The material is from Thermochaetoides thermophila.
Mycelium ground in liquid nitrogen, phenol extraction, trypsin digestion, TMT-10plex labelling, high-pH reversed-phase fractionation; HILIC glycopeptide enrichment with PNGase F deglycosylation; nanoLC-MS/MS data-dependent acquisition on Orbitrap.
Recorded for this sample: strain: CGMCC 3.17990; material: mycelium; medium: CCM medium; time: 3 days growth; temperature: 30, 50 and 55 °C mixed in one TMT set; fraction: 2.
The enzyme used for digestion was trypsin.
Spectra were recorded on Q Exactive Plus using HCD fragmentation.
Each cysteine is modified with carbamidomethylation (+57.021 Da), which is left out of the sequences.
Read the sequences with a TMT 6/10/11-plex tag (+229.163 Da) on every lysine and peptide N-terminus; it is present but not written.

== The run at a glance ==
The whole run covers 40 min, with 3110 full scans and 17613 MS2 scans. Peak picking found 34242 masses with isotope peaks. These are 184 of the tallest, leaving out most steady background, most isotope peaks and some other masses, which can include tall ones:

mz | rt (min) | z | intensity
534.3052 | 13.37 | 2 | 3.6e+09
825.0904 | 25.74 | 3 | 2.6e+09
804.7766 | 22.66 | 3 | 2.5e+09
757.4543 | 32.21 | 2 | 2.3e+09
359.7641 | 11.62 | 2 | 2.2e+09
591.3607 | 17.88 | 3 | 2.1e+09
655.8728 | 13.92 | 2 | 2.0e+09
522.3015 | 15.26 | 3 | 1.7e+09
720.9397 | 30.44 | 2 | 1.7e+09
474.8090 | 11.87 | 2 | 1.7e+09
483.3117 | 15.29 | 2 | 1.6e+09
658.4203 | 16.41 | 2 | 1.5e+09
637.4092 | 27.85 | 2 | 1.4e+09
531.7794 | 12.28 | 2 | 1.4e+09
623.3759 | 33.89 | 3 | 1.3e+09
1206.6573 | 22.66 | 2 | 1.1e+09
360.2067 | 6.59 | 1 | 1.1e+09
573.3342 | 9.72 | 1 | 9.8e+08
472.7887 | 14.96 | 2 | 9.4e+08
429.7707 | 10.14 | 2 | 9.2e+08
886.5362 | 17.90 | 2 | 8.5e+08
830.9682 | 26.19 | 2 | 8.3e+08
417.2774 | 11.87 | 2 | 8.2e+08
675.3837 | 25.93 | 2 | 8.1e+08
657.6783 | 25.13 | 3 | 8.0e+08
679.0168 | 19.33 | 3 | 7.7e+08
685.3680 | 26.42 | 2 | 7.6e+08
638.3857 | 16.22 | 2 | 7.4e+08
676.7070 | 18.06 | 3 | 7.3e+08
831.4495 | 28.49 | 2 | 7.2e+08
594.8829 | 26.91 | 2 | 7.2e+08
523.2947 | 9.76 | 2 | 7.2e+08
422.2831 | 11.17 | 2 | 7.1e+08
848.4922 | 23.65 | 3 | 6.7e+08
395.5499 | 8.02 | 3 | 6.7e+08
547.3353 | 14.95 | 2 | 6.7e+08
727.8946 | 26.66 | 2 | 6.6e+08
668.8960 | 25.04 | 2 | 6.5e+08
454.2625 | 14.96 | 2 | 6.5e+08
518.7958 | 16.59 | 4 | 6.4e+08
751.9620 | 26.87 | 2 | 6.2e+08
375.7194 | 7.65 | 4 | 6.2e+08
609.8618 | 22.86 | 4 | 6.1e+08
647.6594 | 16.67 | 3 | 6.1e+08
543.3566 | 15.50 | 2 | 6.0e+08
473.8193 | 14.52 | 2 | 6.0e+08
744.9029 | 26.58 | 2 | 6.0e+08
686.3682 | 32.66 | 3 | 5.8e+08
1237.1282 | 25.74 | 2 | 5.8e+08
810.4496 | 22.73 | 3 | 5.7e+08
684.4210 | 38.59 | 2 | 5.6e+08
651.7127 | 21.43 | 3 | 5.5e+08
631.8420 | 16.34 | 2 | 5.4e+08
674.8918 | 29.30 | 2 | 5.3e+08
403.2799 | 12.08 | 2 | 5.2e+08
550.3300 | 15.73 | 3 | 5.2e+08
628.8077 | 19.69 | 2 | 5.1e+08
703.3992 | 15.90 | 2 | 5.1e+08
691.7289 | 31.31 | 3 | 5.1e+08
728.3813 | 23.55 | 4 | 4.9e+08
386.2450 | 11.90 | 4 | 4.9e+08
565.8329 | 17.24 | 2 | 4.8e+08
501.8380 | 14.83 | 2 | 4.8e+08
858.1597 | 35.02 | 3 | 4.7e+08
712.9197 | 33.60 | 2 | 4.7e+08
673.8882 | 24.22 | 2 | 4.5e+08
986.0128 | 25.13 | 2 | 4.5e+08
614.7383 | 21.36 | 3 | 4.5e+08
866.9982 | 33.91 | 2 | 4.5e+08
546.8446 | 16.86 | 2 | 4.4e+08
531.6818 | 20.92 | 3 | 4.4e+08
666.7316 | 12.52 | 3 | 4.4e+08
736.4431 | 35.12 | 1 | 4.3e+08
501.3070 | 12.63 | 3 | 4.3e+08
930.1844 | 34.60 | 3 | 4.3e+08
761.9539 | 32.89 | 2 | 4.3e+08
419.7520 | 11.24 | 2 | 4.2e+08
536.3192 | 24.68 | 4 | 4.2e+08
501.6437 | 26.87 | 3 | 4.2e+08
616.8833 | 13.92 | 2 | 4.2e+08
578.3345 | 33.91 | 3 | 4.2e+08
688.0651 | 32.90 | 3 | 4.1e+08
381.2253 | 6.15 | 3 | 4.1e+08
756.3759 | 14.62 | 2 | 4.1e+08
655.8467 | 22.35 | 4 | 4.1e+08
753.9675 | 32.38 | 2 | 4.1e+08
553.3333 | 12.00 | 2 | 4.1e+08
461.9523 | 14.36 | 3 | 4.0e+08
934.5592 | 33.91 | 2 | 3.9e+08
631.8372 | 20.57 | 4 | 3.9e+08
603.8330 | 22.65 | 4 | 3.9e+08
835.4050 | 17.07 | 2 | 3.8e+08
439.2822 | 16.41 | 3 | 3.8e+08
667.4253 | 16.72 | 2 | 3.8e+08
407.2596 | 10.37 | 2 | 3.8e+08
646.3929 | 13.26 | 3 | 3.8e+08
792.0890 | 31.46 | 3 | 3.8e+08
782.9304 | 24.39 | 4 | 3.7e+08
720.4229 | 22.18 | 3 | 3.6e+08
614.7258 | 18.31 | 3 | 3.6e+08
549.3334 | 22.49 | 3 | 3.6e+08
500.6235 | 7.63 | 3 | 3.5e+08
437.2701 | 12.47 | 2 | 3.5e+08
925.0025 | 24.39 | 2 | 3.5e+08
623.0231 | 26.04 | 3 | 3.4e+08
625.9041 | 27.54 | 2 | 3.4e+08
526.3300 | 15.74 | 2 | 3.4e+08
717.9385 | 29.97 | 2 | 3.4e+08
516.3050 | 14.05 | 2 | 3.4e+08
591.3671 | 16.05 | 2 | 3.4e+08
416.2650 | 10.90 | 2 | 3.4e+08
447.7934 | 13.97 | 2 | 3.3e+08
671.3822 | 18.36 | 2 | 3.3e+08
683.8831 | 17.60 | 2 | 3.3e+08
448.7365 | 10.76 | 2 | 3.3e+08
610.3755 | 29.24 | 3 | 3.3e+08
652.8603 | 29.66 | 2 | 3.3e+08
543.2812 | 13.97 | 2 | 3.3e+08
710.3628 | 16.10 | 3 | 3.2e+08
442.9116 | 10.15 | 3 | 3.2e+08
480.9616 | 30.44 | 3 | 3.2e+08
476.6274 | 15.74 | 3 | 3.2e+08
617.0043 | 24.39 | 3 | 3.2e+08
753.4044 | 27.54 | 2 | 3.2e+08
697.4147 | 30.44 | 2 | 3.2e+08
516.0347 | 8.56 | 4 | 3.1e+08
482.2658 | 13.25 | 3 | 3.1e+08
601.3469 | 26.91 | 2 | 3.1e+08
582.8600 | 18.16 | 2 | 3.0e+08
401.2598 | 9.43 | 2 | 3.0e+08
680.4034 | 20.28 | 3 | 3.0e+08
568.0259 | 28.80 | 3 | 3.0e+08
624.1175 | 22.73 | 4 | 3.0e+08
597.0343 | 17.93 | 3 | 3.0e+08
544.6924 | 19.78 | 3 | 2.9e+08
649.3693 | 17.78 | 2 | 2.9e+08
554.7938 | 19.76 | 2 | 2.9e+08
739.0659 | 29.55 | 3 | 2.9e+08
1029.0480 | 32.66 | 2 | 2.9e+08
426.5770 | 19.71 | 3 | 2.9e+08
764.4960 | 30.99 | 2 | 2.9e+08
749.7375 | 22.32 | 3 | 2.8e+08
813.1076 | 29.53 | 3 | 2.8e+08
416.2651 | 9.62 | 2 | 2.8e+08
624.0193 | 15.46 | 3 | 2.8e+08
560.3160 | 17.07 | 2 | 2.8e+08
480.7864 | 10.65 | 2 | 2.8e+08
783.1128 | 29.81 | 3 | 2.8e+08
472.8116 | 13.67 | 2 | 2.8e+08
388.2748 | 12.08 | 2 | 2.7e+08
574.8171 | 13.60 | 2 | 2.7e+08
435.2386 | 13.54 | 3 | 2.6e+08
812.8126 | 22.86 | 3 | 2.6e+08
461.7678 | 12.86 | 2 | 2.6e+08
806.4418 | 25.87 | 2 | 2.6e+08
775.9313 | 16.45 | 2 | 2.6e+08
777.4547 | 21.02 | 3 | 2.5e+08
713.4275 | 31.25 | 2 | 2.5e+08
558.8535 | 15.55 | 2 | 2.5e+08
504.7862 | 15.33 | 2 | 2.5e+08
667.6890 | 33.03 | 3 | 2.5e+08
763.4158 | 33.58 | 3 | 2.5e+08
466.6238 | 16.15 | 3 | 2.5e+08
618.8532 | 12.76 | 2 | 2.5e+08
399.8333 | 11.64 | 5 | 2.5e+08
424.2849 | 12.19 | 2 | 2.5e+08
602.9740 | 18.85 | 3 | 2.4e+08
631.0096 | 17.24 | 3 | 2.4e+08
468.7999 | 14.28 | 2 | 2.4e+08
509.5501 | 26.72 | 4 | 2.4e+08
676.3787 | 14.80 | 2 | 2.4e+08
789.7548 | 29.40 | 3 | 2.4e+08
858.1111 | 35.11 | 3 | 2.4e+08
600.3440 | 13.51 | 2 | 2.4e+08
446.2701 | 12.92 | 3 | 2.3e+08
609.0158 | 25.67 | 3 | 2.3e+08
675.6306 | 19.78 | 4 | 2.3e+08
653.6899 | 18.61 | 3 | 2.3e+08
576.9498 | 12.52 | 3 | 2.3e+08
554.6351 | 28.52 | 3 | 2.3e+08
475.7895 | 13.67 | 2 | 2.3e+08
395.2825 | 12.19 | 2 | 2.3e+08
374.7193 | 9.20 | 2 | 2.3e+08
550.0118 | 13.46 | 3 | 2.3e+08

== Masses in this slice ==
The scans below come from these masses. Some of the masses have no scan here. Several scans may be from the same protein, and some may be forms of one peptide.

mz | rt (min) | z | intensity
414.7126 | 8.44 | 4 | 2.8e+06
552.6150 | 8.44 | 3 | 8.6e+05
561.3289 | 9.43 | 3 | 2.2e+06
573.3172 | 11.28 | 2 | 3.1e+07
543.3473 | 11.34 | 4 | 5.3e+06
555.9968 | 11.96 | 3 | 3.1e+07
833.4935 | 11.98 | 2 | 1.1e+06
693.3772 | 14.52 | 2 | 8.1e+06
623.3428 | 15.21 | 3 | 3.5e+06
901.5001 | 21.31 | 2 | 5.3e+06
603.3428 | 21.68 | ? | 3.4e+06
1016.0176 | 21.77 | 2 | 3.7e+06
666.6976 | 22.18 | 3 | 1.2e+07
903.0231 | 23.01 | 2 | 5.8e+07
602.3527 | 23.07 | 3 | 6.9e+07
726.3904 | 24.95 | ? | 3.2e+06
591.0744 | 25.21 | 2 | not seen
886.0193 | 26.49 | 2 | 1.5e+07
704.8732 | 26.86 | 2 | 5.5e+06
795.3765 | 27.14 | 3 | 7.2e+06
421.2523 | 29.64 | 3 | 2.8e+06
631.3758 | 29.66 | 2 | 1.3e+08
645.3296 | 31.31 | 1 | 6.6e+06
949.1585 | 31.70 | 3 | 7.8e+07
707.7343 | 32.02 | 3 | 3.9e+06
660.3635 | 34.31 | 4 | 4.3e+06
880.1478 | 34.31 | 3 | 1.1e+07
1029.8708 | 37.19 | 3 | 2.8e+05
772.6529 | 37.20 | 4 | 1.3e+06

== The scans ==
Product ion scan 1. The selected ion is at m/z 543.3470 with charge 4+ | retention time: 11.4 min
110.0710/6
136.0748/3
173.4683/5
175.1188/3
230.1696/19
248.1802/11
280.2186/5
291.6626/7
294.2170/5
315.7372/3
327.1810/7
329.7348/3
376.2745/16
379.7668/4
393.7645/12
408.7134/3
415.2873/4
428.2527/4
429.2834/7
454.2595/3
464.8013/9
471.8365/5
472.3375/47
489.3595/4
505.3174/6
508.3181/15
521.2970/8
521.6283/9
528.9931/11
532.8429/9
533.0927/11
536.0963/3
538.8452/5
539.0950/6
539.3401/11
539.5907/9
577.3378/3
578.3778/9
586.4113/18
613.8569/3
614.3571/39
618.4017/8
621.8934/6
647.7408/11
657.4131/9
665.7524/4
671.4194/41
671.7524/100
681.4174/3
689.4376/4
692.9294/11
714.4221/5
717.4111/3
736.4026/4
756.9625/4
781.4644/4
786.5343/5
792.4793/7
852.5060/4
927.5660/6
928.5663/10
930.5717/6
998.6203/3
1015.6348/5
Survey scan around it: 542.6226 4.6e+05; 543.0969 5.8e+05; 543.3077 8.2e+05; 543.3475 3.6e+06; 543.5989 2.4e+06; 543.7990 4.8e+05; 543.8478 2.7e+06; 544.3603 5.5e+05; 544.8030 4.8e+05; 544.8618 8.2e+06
Interpretation: KAQAASPDKPLK [0.99]
Ions assigned: 472.3375 is y4^2, 614.3571 is b8^2, 230.1696 is cleaved tag, 586.4113 is y3, 376.2745 is y1, 508.3181 is b6^2, 393.7645 is b3^2, 528.9931 is b9^3, 692.9294 is y9^2, 657.4131 is y8^2, 578.3778 is y6^2, 464.8013 is b5^2, 429.2834 is b4^2, 792.4793 is y11^2, 539.0950 is prec-NH3^4, 621.8934 is y7^2, 294.2170 is b1^2, 1015.6348 is b6, 538.8452 is prec-H2O^4, 489.3595 is y2, 756.9625 is y10^2, 329.7348 is b2^2

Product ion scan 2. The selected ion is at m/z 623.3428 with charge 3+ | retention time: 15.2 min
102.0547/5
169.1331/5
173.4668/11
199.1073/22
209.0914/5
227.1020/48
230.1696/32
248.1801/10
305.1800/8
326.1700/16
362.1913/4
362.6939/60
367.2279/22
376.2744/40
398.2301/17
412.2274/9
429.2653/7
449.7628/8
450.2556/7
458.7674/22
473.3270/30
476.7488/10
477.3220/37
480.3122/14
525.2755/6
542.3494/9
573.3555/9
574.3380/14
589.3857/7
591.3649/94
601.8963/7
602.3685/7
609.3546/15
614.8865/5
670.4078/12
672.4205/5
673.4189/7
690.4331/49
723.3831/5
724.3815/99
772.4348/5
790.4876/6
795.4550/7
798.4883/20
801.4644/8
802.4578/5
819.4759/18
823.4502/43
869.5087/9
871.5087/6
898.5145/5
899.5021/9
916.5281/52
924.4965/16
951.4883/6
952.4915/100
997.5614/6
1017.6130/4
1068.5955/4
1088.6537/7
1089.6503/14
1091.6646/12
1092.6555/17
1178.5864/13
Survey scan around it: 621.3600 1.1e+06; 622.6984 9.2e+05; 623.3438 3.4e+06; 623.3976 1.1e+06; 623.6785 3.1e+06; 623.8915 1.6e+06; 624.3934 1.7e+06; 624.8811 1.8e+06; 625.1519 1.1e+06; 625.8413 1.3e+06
Interpretation: HLEDVEPEVNTK [0.99]
Ions assigned: 952.4915 is b6, 724.3815 is b4, 591.3649 is y3, 362.6939 is b4^2, 916.5281 is y6, 690.4331 is y4, 227.1020 is int EP, 823.4502 is b5, 376.2744 is y1, 477.3220 is y2, 230.1696 is cleaved tag, 458.7674 is y6^2, 199.1073 is int EP-CO, 367.2279 is b1, 819.4759 is y5, 326.1700 is int VEP, 924.4965 is a6, 609.3546 is b3, 574.3380 is y3-NH3, 480.3122 is b2, 1178.5864 is b8, 476.7488 is b6^2, 412.2274 is b5^2, 573.3555 is y3-H2O, 899.5021 is y6-NH3, 305.1800 is b3^2, 801.4644 is y5-H2O, 449.7628 is y6-H2O^2, 450.2556 is y6-NH3^2, 795.4550 is a5, 525.2755 is b7^2, 102.0547 is imm. E, 209.0914 is int EP-H2O, 672.4205 is y4-H2O, 898.5145 is y6-H2O
Apparently also in the isolation window: AQLQQAQAPVEPK, charge 3, m/z 622.70; its peaks: 429.2653 is b2, 473.3270 is y2, 542.3494 is b3, 602.3685 is y3, 670.4078 is b4, 798.4883 is y5, 997.5614 is b7, 1068.5955 is b8

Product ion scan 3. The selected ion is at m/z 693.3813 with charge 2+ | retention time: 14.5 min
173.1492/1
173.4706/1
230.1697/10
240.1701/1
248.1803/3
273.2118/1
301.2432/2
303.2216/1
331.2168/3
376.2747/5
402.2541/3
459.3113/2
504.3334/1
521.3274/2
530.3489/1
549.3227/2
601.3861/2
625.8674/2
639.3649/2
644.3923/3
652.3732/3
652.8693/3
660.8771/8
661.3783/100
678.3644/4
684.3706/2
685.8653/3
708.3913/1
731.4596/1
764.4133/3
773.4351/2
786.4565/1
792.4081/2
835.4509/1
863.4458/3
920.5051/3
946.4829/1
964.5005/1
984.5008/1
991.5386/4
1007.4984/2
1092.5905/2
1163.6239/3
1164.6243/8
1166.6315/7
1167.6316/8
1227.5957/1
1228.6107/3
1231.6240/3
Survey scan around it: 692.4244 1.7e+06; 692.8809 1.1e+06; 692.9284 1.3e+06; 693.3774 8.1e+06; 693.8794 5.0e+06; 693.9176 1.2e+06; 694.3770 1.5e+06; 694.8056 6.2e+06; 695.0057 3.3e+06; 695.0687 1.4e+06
Interpretation: TAFENAM[Oxidation]K [0.90]
Ions assigned: 661.3783 is prec-CH4SO^2, 230.1697 is cleaved tag, 376.2747 is y1, 991.5386 is y7-CH4SO, 678.3644 is b4, 402.2541 is b2, 331.2168 is b1, 644.3923 is y4-CH4SO, 920.5051 is y6-CH4SO, 764.4133 is a5, 863.4458 is b6, 792.4081 is b5, 684.3706 is prec-H2O^2, 549.3227 is b3, 773.4351 is y5-CH4SO, 521.3274 is a3, 459.3113 is y2-CH4SO, 303.2216 is a1, 530.3489 is y3-CH4SO, 946.4829 is b7-CH4SO, 835.4509 is a6, 984.5008 is y6, 708.3913 is y4

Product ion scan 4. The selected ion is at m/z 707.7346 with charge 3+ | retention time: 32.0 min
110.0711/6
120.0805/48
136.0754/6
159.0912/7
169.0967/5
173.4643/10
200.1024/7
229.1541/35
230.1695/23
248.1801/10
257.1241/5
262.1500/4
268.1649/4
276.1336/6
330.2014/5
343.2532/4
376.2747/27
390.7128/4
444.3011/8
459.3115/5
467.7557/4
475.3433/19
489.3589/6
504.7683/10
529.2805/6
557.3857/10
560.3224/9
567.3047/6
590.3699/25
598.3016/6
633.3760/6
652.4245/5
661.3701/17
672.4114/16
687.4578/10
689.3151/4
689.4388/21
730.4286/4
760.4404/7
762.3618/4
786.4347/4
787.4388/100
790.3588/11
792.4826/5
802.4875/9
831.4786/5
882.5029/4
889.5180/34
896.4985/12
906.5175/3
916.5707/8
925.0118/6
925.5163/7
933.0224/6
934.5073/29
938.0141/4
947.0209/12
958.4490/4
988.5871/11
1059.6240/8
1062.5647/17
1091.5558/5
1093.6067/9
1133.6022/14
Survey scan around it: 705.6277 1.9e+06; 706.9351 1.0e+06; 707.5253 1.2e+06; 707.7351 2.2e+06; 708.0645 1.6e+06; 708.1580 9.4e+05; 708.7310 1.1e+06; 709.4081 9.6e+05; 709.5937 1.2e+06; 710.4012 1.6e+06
Interpretation: LTIDDFQAVSDKTPL [0.99]
Ions assigned: 787.4388 is b5, 120.0805 is imm. F, 229.1541 is y2, 889.5180 is y6, 934.5073 is b6, 230.1695 is cleaved tag, 661.3701 is int SDKT, 1062.5647 is b7, 672.4114 is b4, 1133.6022 is b8, 896.4985 is b12^2, 947.0209 is b13^2, 988.5871 is y7, 687.4578 is y4, 557.3857 is b3, 802.4875 is y5, 560.3224 is int SDK, 444.3011 is b2, 1059.6240 is y8, 200.1024 is int QA, 276.1336 is int FQ, 330.2014 is y3, 459.3115 is int KT, 343.2532 is b1, 938.0141 is b13-H2O^2, 906.5175 is a6

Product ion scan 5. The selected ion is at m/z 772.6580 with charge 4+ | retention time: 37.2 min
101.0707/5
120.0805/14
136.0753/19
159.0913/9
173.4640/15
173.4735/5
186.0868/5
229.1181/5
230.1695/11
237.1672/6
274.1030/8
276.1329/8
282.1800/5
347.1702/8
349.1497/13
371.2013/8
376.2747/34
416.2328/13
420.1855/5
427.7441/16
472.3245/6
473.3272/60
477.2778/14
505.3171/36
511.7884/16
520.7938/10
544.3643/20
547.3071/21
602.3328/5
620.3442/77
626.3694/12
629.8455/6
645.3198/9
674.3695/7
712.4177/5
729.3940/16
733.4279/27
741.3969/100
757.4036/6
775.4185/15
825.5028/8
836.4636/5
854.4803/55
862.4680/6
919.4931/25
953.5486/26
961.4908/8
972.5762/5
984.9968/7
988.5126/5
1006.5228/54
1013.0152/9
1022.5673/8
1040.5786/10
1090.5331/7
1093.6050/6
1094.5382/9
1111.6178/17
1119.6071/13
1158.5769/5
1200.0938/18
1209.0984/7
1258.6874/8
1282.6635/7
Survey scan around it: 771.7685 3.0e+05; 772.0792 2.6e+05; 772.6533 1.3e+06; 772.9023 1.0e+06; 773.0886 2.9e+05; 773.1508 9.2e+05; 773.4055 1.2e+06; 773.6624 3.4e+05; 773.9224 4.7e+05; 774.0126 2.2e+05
Interpretation: GEPIDIVSAFQAYGQYISGEIDEK [0.90]
Ions assigned: 741.3969 is b5, 620.3442 is y3, 854.4803 is b6, 1006.5228 is y7, 505.3171 is y2, 376.2747 is y1, 733.4279 is y4, 953.5486 is b7, 919.4931 is y6, 136.0753 is imm. Y, 1111.6178 is b9, 120.0805 is imm. F, 1119.6071 is y8, 416.2328 is b2, 349.1497 is int YGQ, 626.3694 is b4, 230.1695 is cleaved tag, 1040.5786 is b8, 1022.5673 is b8-H2O, 276.1329 is int FQ, 274.1030 is int SGE, 347.1702 is int AFQ, 1258.6874 is b10, 1282.6635 is y9, 1093.6050 is b9-H2O, 862.4680 is y5, 229.1181 is int ID, 420.1855 is int QAYG, 101.0707 is imm. Q, 602.3328 is y3-H2O, 988.5126 is y7-H2O, 836.4636 is b6-H2O, 186.0868 is int GQ

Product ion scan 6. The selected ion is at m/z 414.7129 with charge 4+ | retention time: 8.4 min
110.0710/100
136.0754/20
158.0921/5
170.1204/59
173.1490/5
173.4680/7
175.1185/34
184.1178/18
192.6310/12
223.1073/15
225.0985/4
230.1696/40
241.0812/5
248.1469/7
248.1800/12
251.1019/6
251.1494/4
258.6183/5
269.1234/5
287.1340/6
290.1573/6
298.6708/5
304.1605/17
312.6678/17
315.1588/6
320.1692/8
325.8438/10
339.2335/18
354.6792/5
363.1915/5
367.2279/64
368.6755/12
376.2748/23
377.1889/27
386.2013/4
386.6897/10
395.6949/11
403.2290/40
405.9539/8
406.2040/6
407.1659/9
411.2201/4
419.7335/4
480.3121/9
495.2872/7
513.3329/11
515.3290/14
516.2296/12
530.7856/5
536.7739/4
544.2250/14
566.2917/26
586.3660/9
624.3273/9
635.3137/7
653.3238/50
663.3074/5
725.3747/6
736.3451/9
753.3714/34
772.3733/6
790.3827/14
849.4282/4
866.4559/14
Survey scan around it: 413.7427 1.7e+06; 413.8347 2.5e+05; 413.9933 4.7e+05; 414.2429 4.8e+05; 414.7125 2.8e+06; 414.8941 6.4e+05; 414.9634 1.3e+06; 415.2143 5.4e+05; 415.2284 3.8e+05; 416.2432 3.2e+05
Interpretation: HQEEIHSYVER [0.99]
Ions assigned: 110.0710 is imm. H, 367.2279 is b1, 653.3238 is y5, 230.1696 is cleaved tag, 403.2290 is y3, 753.3714 is b4, 175.1185 is y1, 377.1889 is b4^2, 566.2917 is y4, 136.0754 is imm. Y, 339.2335 is a1, 184.1178 is b1^2, 312.6678 is b3^2, 304.1605 is y2, 223.1073 is int SY-CO, 790.3827 is y6, 866.4559 is b5, 368.6755 is b4-NH3^2, 395.6949 is y6^2, 386.6897 is y6-H2O^2, 736.3451 is b4-NH3, 624.3273 is b3, 495.2872 is b2, 248.1469 is b2^2, 635.3137 is y5-H2O, 287.1340 is y2-NH3, 725.3747 is a4, 772.3733 is y6-H2O, 251.1019 is int SY, 158.0921 is y1-NH3, 849.4282 is b5-NH3, 386.2013 is y3-NH3, 251.1494 is int IH, 536.7739 is b7-H2O^2, 225.0985 is int HS

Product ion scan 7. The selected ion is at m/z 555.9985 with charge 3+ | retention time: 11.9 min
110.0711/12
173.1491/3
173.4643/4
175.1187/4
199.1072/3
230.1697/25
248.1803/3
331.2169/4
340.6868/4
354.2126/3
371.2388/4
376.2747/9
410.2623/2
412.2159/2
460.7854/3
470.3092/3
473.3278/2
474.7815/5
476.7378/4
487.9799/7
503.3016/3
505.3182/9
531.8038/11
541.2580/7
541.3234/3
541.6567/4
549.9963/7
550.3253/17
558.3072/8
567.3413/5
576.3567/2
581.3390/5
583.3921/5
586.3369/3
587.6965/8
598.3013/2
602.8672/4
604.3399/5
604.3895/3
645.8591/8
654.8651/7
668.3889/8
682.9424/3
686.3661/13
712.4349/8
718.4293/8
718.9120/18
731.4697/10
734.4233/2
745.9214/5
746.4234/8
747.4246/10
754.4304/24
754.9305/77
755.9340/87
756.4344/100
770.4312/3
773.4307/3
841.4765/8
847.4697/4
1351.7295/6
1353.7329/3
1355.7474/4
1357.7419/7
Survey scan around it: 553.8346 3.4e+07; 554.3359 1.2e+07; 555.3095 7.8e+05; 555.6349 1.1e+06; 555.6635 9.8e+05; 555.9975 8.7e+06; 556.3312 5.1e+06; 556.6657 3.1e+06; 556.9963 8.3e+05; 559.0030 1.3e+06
Interpretation: TMKENVEK [0.99]
Ions assigned: 230.1697 is cleaved tag, 550.3253 is prec-NH3^3, 531.8038 is b5^2, 505.3182 is y2, 376.2747 is y1, 645.8591 is b7^2, 668.3889 is y7^2, 718.4293 is y4, 549.9963 is prec-H2O^3, 474.7815 is b4^2, 581.3390 is b6^2, 602.8672 is y6^2, 331.2169 is b1, 847.4697 is y5, 604.3895 is y3, 410.2623 is b3^2

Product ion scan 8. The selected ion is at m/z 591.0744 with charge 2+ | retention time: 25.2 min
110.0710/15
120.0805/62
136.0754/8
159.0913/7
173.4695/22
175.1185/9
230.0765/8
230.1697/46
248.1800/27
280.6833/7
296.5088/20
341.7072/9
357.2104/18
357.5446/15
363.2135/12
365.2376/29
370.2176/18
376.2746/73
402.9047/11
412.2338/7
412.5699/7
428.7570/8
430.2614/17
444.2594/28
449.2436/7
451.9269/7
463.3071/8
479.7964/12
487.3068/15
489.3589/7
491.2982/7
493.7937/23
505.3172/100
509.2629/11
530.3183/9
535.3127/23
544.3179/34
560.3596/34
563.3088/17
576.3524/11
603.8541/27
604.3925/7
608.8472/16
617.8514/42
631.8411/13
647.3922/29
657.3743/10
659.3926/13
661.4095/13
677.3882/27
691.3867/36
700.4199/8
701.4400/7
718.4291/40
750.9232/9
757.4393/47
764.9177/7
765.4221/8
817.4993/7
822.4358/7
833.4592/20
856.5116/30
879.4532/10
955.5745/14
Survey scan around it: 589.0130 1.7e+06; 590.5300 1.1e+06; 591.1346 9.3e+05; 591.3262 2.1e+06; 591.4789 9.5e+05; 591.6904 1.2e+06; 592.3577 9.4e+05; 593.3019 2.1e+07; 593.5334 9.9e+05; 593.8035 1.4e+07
Interpretation: no confident match
Several fragments fit a peptide of similar m/z: VAGAATGVVVASPSK, charge 3, m/z 591.36; its peaks: 376.2746 is y1, 463.3071 is y2, 560.3596 is y3, 647.3922 is y4, 700.4199 is b6, 718.4291 is y5, 757.4393 is b7, 817.4993 is y6, 856.5116 is b8, 955.5745 is b9

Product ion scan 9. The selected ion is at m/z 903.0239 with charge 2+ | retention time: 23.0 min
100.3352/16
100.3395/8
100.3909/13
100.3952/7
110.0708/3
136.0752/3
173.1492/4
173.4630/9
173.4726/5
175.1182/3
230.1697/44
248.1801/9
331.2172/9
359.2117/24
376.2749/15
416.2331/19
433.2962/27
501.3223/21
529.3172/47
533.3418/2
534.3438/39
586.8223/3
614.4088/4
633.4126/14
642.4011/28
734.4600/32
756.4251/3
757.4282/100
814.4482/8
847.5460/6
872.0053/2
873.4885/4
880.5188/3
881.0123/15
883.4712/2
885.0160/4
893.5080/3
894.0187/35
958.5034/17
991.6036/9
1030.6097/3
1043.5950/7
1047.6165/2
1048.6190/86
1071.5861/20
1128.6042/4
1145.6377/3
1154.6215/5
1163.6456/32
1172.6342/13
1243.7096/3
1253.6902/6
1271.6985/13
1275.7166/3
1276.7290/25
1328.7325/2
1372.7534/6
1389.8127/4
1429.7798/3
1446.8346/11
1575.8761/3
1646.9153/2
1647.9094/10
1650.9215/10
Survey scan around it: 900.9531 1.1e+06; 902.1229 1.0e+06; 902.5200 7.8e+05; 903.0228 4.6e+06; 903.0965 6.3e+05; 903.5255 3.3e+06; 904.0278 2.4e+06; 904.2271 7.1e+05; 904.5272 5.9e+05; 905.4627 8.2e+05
Interpretation: EGIIDGSGITVTGK [0.99]
Ions assigned: 757.4282 is b5, 1048.6190 is y9, 529.3172 is b3, 230.1697 is cleaved tag, 534.3438 is y3, 894.0187 is prec-H2O^2, 1163.6456 is y10, 734.4600 is y5, 642.4011 is b4, 433.2962 is y2, 1276.7290 is y11, 359.2117 is b1, 501.3223 is a3, 1071.5861 is b9, 416.2331 is b2, 958.5034 is b8, 376.2749 is y1, 633.4126 is y4, 1172.6342 is b10, 1271.6985 is b11, 1446.8346 is y13, 331.2172 is a1, 991.6036 is y8, 814.4482 is b6, 1043.5950 is a9, 847.5460 is y6, 1253.6902 is b11-H2O, 1372.7534 is b12, 1154.6215 is b10-H2O, 1389.8127 is y12, 614.4088 is a4, 1243.7096 is a11, 1429.7798 is b13, 1145.6377 is y10-H2O, 1030.6097 is y9-H2O, 883.4712 is b7-H2O

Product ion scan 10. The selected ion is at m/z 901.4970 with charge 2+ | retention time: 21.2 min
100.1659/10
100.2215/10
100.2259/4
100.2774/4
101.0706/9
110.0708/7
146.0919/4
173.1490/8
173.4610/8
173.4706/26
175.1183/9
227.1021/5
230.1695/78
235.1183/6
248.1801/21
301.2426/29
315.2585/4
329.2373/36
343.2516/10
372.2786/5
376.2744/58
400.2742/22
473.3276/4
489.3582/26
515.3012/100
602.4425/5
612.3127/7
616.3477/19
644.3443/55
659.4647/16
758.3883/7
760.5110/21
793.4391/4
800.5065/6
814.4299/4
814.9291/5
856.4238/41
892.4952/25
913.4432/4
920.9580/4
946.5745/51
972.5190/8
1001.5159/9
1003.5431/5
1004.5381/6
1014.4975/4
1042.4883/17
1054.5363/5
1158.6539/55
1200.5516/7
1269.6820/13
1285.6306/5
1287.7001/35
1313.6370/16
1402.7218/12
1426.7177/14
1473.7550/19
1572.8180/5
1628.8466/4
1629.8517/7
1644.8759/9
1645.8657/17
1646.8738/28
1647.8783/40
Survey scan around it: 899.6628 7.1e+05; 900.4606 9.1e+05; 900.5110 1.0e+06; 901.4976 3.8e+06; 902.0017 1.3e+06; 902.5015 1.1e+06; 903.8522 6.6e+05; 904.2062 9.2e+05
Interpretation: VADEPDGETGLLK [0.99]
Ions assigned: 515.3012 is b3, 230.1695 is cleaved tag, 376.2744 is y1, 644.3443 is b4, 1158.6539 is y9, 946.5745 is y7, 856.4238 is b6, 329.2373 is b1, 1287.7001 is y10, 301.2426 is a1, 489.3582 is y2, 892.4952 is prec-H2O^2, 400.2742 is b2, 760.5110 is y5, 1473.7550 is y12, 616.3477 is a4, 1042.4883 is b8, 1313.6370 is b11, 659.4647 is y4, 1426.7177 is b12, 1269.6820 is y10-H2O, 1402.7218 is y11, 1200.5516 is b10, 227.1021 is int EP, 602.4425 is y3, 372.2786 is a2, 1014.4975 is a8, 913.4432 is b7

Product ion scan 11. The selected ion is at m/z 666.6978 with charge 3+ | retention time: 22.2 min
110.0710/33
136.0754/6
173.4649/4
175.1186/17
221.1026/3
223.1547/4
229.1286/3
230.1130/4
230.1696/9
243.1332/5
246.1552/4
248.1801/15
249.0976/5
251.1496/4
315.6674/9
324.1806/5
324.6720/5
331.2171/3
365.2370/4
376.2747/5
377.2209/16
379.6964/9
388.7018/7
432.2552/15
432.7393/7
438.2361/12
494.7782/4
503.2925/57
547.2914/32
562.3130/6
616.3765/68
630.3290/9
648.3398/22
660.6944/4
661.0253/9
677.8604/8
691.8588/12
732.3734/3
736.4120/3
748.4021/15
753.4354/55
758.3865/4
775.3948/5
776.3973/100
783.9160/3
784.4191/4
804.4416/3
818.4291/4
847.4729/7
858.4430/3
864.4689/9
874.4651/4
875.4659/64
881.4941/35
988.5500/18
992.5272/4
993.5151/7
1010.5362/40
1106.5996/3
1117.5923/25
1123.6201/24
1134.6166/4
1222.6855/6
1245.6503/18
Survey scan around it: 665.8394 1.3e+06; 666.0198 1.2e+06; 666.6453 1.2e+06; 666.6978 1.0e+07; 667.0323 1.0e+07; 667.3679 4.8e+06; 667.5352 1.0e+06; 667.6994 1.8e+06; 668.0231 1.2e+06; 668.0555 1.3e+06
Interpretation: TTDTQVLEQHLASVAR [0.99]
Ions assigned: 776.3973 is b5, 616.3765 is y6, 875.4659 is b6, 503.2925 is y5, 753.4354 is y7, 1010.5362 is y9, 881.4941 is y8, 110.0710 is imm. H, 547.2914 is b3, 1117.5923 is b8, 1123.6201 is y10, 648.3398 is b4, 988.5500 is b7, 1245.6503 is b9, 175.1186 is y1, 377.2209 is y7^2, 432.2552 is y4, 748.4021 is b11^2, 691.8588 is b10^2, 864.4689 is y8-NH3, 661.0253 is prec-NH3^3, 230.1696 is cleaved tag, 630.3290 is b4-H2O, 432.7393 is y8-NH3^2, 847.4729 is a6, 993.5151 is y9-NH3, 1222.6855 is y11, 562.3130 is y10^2, 243.1332 is int LE, 660.6944 is prec-H2O^3, 818.4291 is b13-H2O^2, 758.3865 is b5-H2O, 230.1130 is int TQ, 784.4191 is b12^2 13C, 223.1547 is int HL-CO, 251.1496 is int HL, 992.5272 is y9-H2O, 246.1552 is y2, 331.2171 is b1, 229.1286 is y2-NH3, 1106.5996 is y10-NH3, 783.9160 is b12^2, 858.4430 is b6-NH3, 736.4120 is y7-NH3

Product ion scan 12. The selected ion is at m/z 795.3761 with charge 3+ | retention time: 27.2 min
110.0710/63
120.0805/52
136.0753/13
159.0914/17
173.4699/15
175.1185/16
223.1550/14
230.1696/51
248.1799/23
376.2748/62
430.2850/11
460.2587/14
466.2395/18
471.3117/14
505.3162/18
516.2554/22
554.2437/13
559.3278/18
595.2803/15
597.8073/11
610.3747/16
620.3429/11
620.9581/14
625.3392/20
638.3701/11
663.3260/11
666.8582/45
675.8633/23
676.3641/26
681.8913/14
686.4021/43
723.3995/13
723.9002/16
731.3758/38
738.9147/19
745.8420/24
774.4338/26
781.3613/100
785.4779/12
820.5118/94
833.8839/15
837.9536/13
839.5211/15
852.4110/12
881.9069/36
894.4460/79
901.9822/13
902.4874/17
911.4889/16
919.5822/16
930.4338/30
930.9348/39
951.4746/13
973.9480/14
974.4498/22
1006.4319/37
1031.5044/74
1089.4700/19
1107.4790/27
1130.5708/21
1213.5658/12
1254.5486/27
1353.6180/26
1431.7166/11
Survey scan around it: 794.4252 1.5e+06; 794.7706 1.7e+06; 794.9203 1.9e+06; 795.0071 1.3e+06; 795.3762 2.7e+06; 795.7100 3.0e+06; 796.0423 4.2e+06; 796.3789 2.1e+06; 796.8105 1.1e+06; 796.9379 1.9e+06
Interpretation: TEVGDCDTFVHIWEYQR [0.99]
Ions assigned: 781.3613 is y5, 894.4460 is y6, 1031.5044 is y7, 110.0710 is imm. H, 120.0805 is imm. F, 230.1696 is cleaved tag, 731.3758 is b5, 1006.4319 is b7, 1107.4790 is b8, 1254.5486 is b9, 1353.6180 is b10, 745.8420 is b11^2, 516.2554 is y7^2, 1130.5708 is y8, 1089.4700 is b8-H2O, 559.3278 is b3, 466.2395 is y3, 159.0914 is imm. W, 175.1185 is y1, 595.2803 is y4, 460.2587 is b2, 136.0753 is imm. Y

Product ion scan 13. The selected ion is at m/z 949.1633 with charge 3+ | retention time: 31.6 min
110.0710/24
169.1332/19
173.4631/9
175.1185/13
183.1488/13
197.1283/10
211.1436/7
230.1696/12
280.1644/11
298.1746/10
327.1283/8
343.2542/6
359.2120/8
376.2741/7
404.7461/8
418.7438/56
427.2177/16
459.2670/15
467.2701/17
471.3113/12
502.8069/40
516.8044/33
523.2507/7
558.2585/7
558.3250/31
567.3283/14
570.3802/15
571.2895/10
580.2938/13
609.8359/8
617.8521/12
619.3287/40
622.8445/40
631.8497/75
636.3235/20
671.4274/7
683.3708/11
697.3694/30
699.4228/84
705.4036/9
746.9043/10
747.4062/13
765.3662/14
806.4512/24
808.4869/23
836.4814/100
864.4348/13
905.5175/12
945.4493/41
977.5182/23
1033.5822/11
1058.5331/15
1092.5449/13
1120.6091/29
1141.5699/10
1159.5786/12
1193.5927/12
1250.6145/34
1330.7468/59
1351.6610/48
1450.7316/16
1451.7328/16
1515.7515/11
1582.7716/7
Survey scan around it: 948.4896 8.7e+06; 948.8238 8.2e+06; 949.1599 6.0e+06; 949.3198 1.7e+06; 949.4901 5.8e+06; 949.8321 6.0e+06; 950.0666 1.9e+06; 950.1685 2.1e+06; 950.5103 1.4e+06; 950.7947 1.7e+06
Interpretation: EPYPGGDLTLDGAPISQVTFVGQVR [0.99]
Ions assigned: 1330.7468 is y12, 945.4493 is b7, 619.3287 is b3, 1120.6091 is y10, 806.4512 is y7, 1058.5331 is b8, 459.2670 is y4, 175.1185 is y1, 1159.5786 is b9, 905.5175 is y8, 230.1696 is cleaved tag, 1515.7515 is b13, 1033.5822 is y9, 280.1644 is int PIS-H2O, 298.1746 is int PIS, 1141.5699 is b9-H2O, 705.4036 is y6, 327.1283 is int PGGD, 359.2120 is b1
Apparently also in the isolation window: LQVEHPVTEMVTGTDLVEWQFR, charge 3, m/z 948.49; its peaks: 471.3113 is b2, 570.3802 is b3, 636.3235 is y4, 699.4228 is b4, 765.3662 is y5, 836.4814 is b5, 864.4348 is y6, 977.5182 is y7, 1092.5449 is y8, 1193.5927 is y9, 1250.6145 is y10, 1351.6610 is y11, 1450.7316 is y12

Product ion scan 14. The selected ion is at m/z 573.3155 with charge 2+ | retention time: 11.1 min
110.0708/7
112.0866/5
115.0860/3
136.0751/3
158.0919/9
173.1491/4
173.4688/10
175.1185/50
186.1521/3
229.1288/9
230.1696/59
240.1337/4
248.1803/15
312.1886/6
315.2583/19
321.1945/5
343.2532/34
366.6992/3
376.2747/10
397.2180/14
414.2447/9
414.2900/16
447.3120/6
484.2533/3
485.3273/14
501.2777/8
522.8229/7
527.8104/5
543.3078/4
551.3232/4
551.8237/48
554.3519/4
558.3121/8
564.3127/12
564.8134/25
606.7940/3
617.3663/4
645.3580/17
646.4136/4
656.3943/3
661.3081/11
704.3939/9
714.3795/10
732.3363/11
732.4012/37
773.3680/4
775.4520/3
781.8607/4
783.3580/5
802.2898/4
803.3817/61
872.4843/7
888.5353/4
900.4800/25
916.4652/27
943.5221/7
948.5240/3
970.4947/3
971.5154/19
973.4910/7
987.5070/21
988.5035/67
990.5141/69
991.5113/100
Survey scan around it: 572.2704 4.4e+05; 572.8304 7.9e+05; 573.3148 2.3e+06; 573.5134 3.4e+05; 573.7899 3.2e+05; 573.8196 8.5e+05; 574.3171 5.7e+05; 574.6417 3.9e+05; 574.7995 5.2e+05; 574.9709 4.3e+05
Interpretation: LAACSPAAR [0.99]
Ions assigned: 803.3817 is y8, 230.1696 is cleaved tag, 175.1185 is y1, 343.2532 is b1, 900.4800 is b7, 971.5154 is b8, 315.2583 is a1, 645.3580 is b4, 414.2900 is b2, 485.3273 is b3, 397.2180 is y4-NH3, 564.3127 is prec-H2O^2, 661.3081 is y6, 714.3795 is b5-H2O, 229.1288 is y2-NH3, 158.0919 is y1-NH3, 414.2447 is y4, 501.2777 is y5, 872.4843 is a7, 943.5221 is a8, 112.0866 is imm. R-NH3, 240.1337 is int PAA, 617.3663 is a4, 484.2533 is y5-NH3

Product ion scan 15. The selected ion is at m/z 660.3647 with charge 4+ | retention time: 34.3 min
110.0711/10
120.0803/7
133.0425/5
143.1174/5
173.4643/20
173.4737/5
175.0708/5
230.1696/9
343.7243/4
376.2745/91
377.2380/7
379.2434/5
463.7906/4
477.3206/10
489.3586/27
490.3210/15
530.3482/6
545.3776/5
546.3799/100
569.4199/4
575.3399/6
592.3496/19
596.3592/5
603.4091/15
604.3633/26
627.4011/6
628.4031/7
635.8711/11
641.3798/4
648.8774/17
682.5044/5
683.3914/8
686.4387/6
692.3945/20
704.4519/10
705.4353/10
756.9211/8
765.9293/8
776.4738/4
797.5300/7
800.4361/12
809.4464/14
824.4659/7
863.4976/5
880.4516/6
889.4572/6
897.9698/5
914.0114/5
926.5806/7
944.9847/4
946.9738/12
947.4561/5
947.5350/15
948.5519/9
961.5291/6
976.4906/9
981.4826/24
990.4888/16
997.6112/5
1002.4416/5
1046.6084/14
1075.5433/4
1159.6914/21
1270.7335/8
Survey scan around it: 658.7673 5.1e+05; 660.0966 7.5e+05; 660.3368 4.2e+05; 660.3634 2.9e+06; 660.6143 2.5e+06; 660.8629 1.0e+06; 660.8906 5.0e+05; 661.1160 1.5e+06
Interpretation: FIITAGDVIHSFSCN[Deamidated]SLGIK [0.85]; else FIITAGDVIHSFSCNSLGIK as its M+1 isotope [0.15]
Ions assigned, assuming the first: 546.3799 is y3, 376.2745 is y1, 489.3586 is y2, 981.4826 is b16-H2O^2, 1159.6914 is b9, 692.3945 is b11^2, 648.8774 is b10^2, 990.4888 is b16^2, 490.3210 is b2, 947.5350 is b7, 603.4091 is b3, 809.4464 is b13^2, 1046.6084 is b8, 800.4361 is b13-H2O^2, 946.9738 is b15^2, 704.4519 is b4, 110.0711 is imm. H, 230.1696 is cleaved tag, 756.9211 is b12-H2O^2, 683.3914 is b11-H2O^2, 765.9293 is b12^2, 120.0803 is imm. F, 377.2380 is b1, 880.4516 is b14-H2O^2, 686.4387 is b4-H2O, 889.4572 is b14^2, 133.0425 is imm. C(cam), 1075.5433 is b18^2

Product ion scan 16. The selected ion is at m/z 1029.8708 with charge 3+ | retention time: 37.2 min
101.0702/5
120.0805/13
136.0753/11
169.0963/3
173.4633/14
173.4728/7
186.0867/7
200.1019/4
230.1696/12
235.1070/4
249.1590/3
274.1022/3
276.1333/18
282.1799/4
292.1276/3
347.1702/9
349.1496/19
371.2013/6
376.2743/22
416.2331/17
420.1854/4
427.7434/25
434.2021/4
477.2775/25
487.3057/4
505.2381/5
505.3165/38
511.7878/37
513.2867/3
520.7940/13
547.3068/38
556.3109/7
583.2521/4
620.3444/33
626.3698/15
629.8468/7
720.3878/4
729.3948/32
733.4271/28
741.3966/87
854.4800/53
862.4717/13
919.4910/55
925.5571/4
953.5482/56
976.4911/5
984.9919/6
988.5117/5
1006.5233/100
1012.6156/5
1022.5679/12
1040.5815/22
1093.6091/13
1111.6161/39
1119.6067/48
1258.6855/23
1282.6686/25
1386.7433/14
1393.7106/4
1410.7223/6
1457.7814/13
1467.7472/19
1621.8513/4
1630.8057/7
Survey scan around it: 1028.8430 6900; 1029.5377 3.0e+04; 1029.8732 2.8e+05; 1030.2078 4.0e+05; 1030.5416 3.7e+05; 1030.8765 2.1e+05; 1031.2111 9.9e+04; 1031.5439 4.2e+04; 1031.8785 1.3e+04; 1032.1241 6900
Same neutral mass as scan 5, in a different charge state and at about the same time. Shared peaks include that scan's y2, y3, y4, y5, y6, y7, y8 and y9.
Interpretation: GEPIDIVSAFQAYGQYISGEIDEK [0.99]
Ions assigned: 1006.5233 is y7, 741.3966 is b5, 953.5482 is b7, 919.4910 is y6, 854.4800 is b6, 1119.6067 is y8, 1111.6161 is b9, 505.3165 is y2, 620.3444 is y3, 733.4271 is y4, 1282.6686 is y9, 1258.6855 is b10, 376.2743 is y1, 1040.5815 is b8, 1467.7472 is y11, 349.1496 is int YGQ, 276.1333 is int FQ, 416.2331 is b2, 626.3698 is b4, 1386.7433 is b11, 1093.6091 is b9-H2O, 120.0805 is imm. F, 862.4717 is y5, 1457.7814 is b12, 230.1696 is cleaved tag, 1022.5679 is b8-H2O, 136.0753 is imm. Y, 347.1702 is int AFQ, 186.0867 is int GQ, 1630.8057 is y12, 1410.7223 is y10, 988.5117 is y7-H2O, 101.0702 is imm. Q, 200.1019 is int QA, 1393.7106 is y10-NH3, 420.1854 is int QAYG, 434.2021 is int SAFQ, 235.1070 is int AY, 487.3057 is y2-H2O, 925.5571 is a7, 292.1276 is int QY, 513.2867 is b3, 274.1022 is int SGE

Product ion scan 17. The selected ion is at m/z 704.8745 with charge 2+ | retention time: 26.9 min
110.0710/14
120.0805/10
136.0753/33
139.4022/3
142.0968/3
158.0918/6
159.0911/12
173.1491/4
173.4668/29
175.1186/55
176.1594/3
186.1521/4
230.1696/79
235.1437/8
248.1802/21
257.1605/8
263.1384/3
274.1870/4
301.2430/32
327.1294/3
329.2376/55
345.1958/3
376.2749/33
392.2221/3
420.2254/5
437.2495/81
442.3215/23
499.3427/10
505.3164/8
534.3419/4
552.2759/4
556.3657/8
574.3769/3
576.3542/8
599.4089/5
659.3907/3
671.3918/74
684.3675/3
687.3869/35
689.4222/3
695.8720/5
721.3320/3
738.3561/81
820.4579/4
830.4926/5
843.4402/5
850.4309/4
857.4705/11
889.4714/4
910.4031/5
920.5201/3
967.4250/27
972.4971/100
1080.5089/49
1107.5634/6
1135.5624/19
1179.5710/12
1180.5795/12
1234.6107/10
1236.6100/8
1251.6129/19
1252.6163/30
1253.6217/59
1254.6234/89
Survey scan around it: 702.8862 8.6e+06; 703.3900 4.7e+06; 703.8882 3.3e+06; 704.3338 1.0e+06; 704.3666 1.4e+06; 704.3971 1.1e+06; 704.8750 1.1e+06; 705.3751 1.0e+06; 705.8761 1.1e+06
Interpretation: VLGGDWDYVR [0.99]
Ions assigned: 972.4971 is b7, 437.2495 is y3, 738.3561 is y5, 230.1696 is cleaved tag, 671.3918 is b5, 175.1186 is y1, 329.2376 is b1, 1080.5089 is y9, 136.0753 is imm. Y, 301.2430 is a1, 967.4250 is y8, 442.3215 is b2, 1135.5624 is b8, 159.0911 is imm. W, 857.4705 is b6, 499.3427 is b3, 257.1605 is y2-NH3, 235.1437 is int YV-CO, 556.3657 is b4, 1107.5634 is a8, 158.0918 is y1-NH3, 420.2254 is y3-NH3, 695.8720 is prec-H2O^2, 910.4031 is y7, 552.2759 is y4, 274.1870 is y2, 721.3320 is y5-NH3, 263.1384 is int YV

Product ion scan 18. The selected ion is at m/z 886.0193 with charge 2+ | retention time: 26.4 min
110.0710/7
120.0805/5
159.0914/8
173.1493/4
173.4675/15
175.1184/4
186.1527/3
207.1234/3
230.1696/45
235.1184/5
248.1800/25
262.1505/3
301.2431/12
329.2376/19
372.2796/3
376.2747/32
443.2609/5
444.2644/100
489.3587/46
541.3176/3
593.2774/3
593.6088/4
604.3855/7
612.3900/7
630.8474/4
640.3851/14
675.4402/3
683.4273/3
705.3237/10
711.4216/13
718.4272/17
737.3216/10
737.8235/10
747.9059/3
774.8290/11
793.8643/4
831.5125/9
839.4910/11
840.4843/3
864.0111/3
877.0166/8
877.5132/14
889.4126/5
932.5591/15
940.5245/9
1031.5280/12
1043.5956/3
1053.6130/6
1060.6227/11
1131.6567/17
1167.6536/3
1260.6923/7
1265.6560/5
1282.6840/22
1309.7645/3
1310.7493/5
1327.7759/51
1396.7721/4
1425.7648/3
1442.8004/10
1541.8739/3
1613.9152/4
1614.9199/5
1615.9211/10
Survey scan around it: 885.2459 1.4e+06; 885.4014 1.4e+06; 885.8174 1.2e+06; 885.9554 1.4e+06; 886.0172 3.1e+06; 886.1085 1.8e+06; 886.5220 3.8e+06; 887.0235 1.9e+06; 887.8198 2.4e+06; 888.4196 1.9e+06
Interpretation: VDPVAQTINDIK [0.99]
Ions assigned: 444.2644 is b2, 1327.7759 is y10, 489.3587 is y2, 230.1696 is cleaved tag, 376.2747 is y1, 1282.6840 is b10, 329.2376 is b1, 718.4272 is y4, 1131.6567 is y8, 932.5591 is y6, 640.3851 is b4, 877.5132 is prec-NH3^2, 711.4216 is b5, 301.2431 is a1, 1060.6227 is y7, 1442.8004 is y11, 831.5125 is y5, 940.5245 is b7, 877.0166 is prec-H2O^2, 612.3900 is a4, 604.3855 is y3, 1053.6130 is b8, 1265.6560 is b10-NH3, 1310.7493 is y10-NH3, 1167.6536 is b9, 1309.7645 is y10-H2O, 541.3176 is b3, 683.4273 is a5, 1043.5956 is y7-NH3, 1425.7648 is y11-NH3

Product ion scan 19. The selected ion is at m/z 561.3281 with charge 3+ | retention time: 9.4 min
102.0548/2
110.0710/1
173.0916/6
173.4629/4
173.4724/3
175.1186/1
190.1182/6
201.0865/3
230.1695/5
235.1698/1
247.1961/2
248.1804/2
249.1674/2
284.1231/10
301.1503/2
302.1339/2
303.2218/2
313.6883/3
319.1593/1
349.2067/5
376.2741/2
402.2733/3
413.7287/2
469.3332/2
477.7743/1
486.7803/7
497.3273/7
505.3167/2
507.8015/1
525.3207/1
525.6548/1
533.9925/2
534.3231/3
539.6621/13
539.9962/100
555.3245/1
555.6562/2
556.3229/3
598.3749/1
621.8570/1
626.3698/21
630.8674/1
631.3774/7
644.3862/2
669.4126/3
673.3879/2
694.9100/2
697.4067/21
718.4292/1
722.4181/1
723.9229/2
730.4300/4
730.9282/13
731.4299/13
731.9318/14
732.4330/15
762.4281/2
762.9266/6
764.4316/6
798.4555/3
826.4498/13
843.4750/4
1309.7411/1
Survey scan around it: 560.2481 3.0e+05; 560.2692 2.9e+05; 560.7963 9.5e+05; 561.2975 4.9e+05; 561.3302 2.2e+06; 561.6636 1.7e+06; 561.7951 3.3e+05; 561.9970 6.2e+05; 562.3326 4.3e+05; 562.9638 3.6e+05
Compared with scan 7, this peptide measures about 15.99 Da heavier. Recurring here: scan 7's y1, y2 and y4.
Interpretation: TM[Oxidation]KENVEK [0.90]
Ions assigned: 539.9962 is prec-CH4SO^3, 230.1695 is cleaved tag, 555.6562 is prec-NH3^3, 376.2741 is y1, 505.3167 is y2, 102.0548 is imm. E, 303.2218 is a1, 718.4292 is y4, 555.3245 is prec-H2O^3

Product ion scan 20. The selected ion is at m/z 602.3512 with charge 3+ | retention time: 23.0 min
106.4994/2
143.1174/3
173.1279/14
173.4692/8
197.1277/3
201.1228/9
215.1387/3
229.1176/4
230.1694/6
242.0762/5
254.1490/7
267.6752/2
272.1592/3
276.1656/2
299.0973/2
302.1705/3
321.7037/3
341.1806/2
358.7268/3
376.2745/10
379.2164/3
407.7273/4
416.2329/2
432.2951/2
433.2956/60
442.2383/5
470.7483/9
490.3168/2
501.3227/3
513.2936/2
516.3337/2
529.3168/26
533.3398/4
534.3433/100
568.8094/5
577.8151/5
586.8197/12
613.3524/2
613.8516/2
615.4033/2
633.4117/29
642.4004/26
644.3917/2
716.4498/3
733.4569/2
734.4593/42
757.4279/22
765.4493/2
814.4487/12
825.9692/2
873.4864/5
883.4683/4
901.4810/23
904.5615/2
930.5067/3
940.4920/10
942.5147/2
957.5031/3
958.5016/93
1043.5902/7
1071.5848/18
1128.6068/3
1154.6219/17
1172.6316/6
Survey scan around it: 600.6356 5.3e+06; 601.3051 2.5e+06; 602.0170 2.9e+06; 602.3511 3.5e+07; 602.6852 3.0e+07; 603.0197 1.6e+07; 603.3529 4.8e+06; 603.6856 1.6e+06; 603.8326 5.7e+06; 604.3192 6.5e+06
The same neutral mass as scan 9, in a different charge state and at about the same time. Recurring here: scan 9's b8, b9, b10, y1, y2, y3, y4 and y5.
Interpretation: EGIIDGSGITVTGK [0.99]
Ions assigned: 534.3433 is y3, 958.5016 is b8, 433.2956 is y2, 734.4593 is y5, 633.4117 is y4, 642.4004 is b4, 529.3168 is b3, 901.4810 is b7, 757.4279 is b5, 1071.5848 is b9, 1154.6219 is b10-H2O, 173.1279 is int TV-CO, 814.4487 is b6, 376.2745 is y1, 940.4920 is b8-H2O, 201.1228 is int TV, 254.1490 is int GIT-H2O, 1043.5902 is a9, 230.1694 is cleaved tag, 1172.6316 is b10, 873.4864 is a7, 883.4683 is b7-H2O, 229.1176 is int ID, 197.1277 is int IT-H2O, 716.4498 is y5-H2O, 215.1387 is int IT, 302.1705 is int TVT, 501.3227 is a3, 272.1592 is int GIT, 358.7268 is y5-H2O^2, 930.5067 is a8, 267.6752 is y3^2, 416.2329 is b2, 904.5615 is y7, 516.3337 is y3-H2O, 615.4033 is y4-H2O

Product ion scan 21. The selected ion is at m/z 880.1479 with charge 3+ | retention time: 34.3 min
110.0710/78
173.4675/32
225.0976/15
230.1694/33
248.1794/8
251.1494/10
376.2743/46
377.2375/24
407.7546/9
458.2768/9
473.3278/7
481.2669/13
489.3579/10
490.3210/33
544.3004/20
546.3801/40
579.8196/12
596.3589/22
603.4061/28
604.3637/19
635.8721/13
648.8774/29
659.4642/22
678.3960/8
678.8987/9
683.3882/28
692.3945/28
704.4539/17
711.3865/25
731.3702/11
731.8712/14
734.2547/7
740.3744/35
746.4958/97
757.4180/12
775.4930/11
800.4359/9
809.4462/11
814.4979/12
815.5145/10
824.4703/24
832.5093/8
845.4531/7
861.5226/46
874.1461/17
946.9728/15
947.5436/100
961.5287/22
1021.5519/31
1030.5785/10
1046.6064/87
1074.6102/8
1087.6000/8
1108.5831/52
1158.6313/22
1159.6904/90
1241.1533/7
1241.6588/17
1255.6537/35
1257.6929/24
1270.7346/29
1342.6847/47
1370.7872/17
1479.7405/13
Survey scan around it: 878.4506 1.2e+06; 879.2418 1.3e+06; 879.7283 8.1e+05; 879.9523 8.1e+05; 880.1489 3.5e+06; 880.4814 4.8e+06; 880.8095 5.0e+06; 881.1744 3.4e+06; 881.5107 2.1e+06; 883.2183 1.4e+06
The same neutral mass as scan 15, in a different charge state and at about the same time. The peaks in common include that scan's b9, b10^2, b11^2, b13^2, b15^2, y1, y2 and y3.
Interpretation: FIITAGDVIHSFSCN[Deamidated]SLGIK [0.99]
Ions assigned: 947.5436 is b7, 746.4958 is y5, 1159.6904 is b9, 1046.6064 is b8, 110.0710 is imm. H, 1108.5831 is y8, 1342.6847 is y10, 376.2743 is y1, 861.5226 is y6, 546.3801 is y3, 1255.6537 is y9, 740.3744 is y11^2, 490.3210 is b2, 230.1694 is cleaved tag, 1021.5519 is y7, 648.8774 is b10^2, 603.4061 is b3, 692.3945 is b11^2, 683.3882 is b11-H2O^2, 377.2375 is b1, 659.4642 is y4, 704.4539 is b4, 874.1461 is prec-H2O^3, 225.0976 is int HS, 946.9728 is b15^2, 731.8712 is y11-H2O^2 13C, 1479.7405 is y11, 814.4979 is b6-H2O, 809.4462 is b13^2, 775.4930 is b5, 731.3702 is y11-H2O^2, 251.1494 is int IH, 489.3579 is y2, 800.4359 is b13-H2O^2, 832.5093 is b6

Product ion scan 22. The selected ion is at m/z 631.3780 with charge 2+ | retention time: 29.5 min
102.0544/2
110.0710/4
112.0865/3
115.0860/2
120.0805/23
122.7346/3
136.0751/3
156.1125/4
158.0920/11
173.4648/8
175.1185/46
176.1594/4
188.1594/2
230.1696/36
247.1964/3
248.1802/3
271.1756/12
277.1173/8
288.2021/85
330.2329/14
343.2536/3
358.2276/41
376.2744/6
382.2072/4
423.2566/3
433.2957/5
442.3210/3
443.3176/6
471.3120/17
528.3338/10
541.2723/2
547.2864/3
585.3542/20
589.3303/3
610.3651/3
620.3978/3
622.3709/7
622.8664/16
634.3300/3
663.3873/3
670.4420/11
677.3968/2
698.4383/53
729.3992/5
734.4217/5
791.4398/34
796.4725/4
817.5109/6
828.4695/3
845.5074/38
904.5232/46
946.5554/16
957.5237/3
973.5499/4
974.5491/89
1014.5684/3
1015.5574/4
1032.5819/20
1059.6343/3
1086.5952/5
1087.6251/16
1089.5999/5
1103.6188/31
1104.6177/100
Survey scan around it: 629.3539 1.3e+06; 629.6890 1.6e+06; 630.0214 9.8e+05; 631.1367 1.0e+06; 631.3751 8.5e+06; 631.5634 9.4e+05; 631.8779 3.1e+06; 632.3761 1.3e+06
Interpretation: QLGGLFELR [0.99]
Ions assigned: 974.5491 is b7, 288.2021 is y2, 698.4383 is b5, 904.5232 is y8, 175.1185 is y1, 358.2276 is b1, 845.5074 is b6, 230.1696 is cleaved tag, 791.4398 is y7, 120.0805 is imm. F, 585.3542 is b4, 471.3120 is b2, 622.8664 is prec-NH3^2, 1087.6251 is b8, 946.5554 is a7, 330.2329 is a1, 271.1756 is y2-NH3, 670.4420 is a5, 158.0920 is y1-NH3, 528.3338 is b3, 277.1173 is int FE, 622.3709 is prec-H2O^2, 443.3176 is a2, 817.5109 is a6, 734.4217 is y6, 112.0865 is imm. R-NH3, 957.5237 is b7-NH3, 547.2864 is y4-NH3, 1059.6343 is a8, 102.0544 is imm. E, 677.3968 is y5

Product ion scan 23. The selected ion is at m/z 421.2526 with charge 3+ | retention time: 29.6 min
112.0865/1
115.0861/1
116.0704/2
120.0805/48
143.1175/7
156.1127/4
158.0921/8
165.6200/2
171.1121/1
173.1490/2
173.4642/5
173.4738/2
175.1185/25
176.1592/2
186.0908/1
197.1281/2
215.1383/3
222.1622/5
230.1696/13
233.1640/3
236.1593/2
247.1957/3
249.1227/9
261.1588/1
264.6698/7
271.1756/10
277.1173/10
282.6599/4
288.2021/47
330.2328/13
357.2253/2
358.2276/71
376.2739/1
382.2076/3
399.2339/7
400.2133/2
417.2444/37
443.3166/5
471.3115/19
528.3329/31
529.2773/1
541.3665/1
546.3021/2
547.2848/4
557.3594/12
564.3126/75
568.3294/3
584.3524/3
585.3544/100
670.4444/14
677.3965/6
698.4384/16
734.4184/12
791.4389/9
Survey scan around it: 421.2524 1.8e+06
The same neutral mass as scan 22, at another charge and at about the same time. Shared peaks include that scan's b3, b4, b5, y1, y2, y5, y6 and y7.
Interpretation: QLGGLFELR [0.99]
Ions assigned: 585.3544 is b4, 564.3126 is y4, 358.2276 is b1, 120.0805 is imm. F, 288.2021 is y2, 417.2444 is y3, 528.3329 is b3, 175.1185 is y1, 471.3115 is b2, 698.4384 is b5, 670.4444 is a5, 330.2328 is a1, 230.1696 is cleaved tag, 734.4184 is y6, 557.3594 is a4, 271.1756 is y2-NH3, 277.1173 is int FE, 249.1227 is int FE-CO, 791.4389 is y7, 158.0921 is y1-NH3, 399.2339 is y3-H2O, 143.1175 is int LG-CO, 677.3965 is y5, 443.3166 is a2, 282.6599 is y4^2, 547.2848 is y4-NH3, 233.1640 is int LF-CO, 568.3294 is b4-NH3, 546.3021 is y4-H2O, 112.0865 is imm. R-NH3, 261.1588 is int LF, 171.1121 is int LG

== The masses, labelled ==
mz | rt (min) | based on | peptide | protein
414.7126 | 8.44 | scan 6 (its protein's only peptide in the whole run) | HQEEIHSYVER | TATA element modulatory factor 1 TATA binding domain-containing protein (G0S064) (rests on one peptide)
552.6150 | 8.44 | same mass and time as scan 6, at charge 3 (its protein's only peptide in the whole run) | HQEEIHSYVER | TATA element modulatory factor 1 TATA binding domain-containing protein (G0S064) (rests on one peptide)
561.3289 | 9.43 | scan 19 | TM[Oxidation]KENVEK | dihydroxy-acid dehydratase (G0SH22)
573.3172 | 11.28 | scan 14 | LAACSPAAR | Uncharacterized protein (G0S5S4)
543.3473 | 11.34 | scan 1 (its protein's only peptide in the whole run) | KAQAASPDKPLK | Putative transcription initiation factor (G0S527) (rests on one peptide)
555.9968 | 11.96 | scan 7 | TMKENVEK | dihydroxy-acid dehydratase (G0SH22)
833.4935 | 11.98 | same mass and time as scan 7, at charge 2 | TMKENVEK | dihydroxy-acid dehydratase (G0SH22)
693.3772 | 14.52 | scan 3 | TAFENAM[Oxidation]K | dihydroxy-acid dehydratase (G0SH22)
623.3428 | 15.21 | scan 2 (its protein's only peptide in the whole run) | HLEDVEPEVNTK | WD40 repeat-containing protein (G0RXX8) (rests on one peptide)
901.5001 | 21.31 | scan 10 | VADEPDGETGLLK | deoxyribose-phosphate aldolase (G0S2T5)
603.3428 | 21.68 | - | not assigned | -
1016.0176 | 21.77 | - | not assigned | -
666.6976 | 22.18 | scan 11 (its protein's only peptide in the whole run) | TTDTQVLEQHLASVAR | HT_0057260 (rests on one peptide)
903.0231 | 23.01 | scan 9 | EGIIDGSGITVTGK | dihydroxy-acid dehydratase (G0SH22)
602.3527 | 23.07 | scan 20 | EGIIDGSGITVTGK | dihydroxy-acid dehydratase (G0SH22)
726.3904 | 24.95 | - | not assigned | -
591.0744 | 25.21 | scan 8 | not assigned | -
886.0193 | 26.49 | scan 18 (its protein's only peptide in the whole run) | VDPVAQTINDIK | 26S proteasome regulatory subunit-like protein (G0S2A0) (rests on one peptide)
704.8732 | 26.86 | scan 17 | VLGGDWDYVR | deoxyribose-phosphate aldolase (G0S2T5)
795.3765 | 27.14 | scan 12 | TEVGDCDTFVHIWEYQR | NIPSNAP domain-containing protein (G0S0N9)
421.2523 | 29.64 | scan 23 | QLGGLFELR | NIPSNAP domain-containing protein (G0S0N9)
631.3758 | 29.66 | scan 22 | QLGGLFELR | NIPSNAP domain-containing protein (G0S0N9)
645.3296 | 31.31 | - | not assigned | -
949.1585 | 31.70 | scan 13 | EPYPGGDLTLDGAPISQVTFVGQVR | Uncharacterized protein (G0S5S4)
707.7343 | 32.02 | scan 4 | LTIDDFQAVSDKTPL | dihydroxy-acid dehydratase (G0SH22)
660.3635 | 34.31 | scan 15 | FIITAGDVIHSFSCN[Deamidated]SLGIK | Cytochrome c oxidase subunit 2 (G1DJA1)
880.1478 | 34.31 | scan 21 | FIITAGDVIHSFSCN[Deamidated]SLGIK | Cytochrome c oxidase subunit 2 (G1DJA1)
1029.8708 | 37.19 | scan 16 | GEPIDIVSAFQAYGQYISGEIDEK | dihydroxy-acid dehydratase (G0SH22)
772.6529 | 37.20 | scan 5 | GEPIDIVSAFQAYGQYISGEIDEK | dihydroxy-acid dehydratase (G0SH22)

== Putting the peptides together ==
- Scans 3, 4, 5, 7, 9, 16, 19 and 20: 5 peptides of dihydroxy-acid dehydratase (CTHT_0068400, G0SH22, Chaetomium thermophilum). These scans cover residues 196-219, 296-303, 329-343 and 374-395 of its 605 residues.
- Scans 10 and 17: 2 peptides of deoxyribose-phosphate aldolase (CTHT_0018420, G0S2T5, Chaetomium thermophilum). These scans cover residues 111-120 and 135-147 of its 269 residues.
- Scans 12, 22 and 23: 2 peptides of NIPSNAP domain-containing protein (CTHT_0010700, G0S0N9, Chaetomium thermophilum). These scans cover residues 186-202 and 251-259 of its 355 residues.
- Scans 13 and 14: 2 peptides of Uncharacterized protein (CTHT_0033440, G0S5S4, Chaetomium thermophilum). These scans cover residues 53-77 and 205-213 of its 273 residues.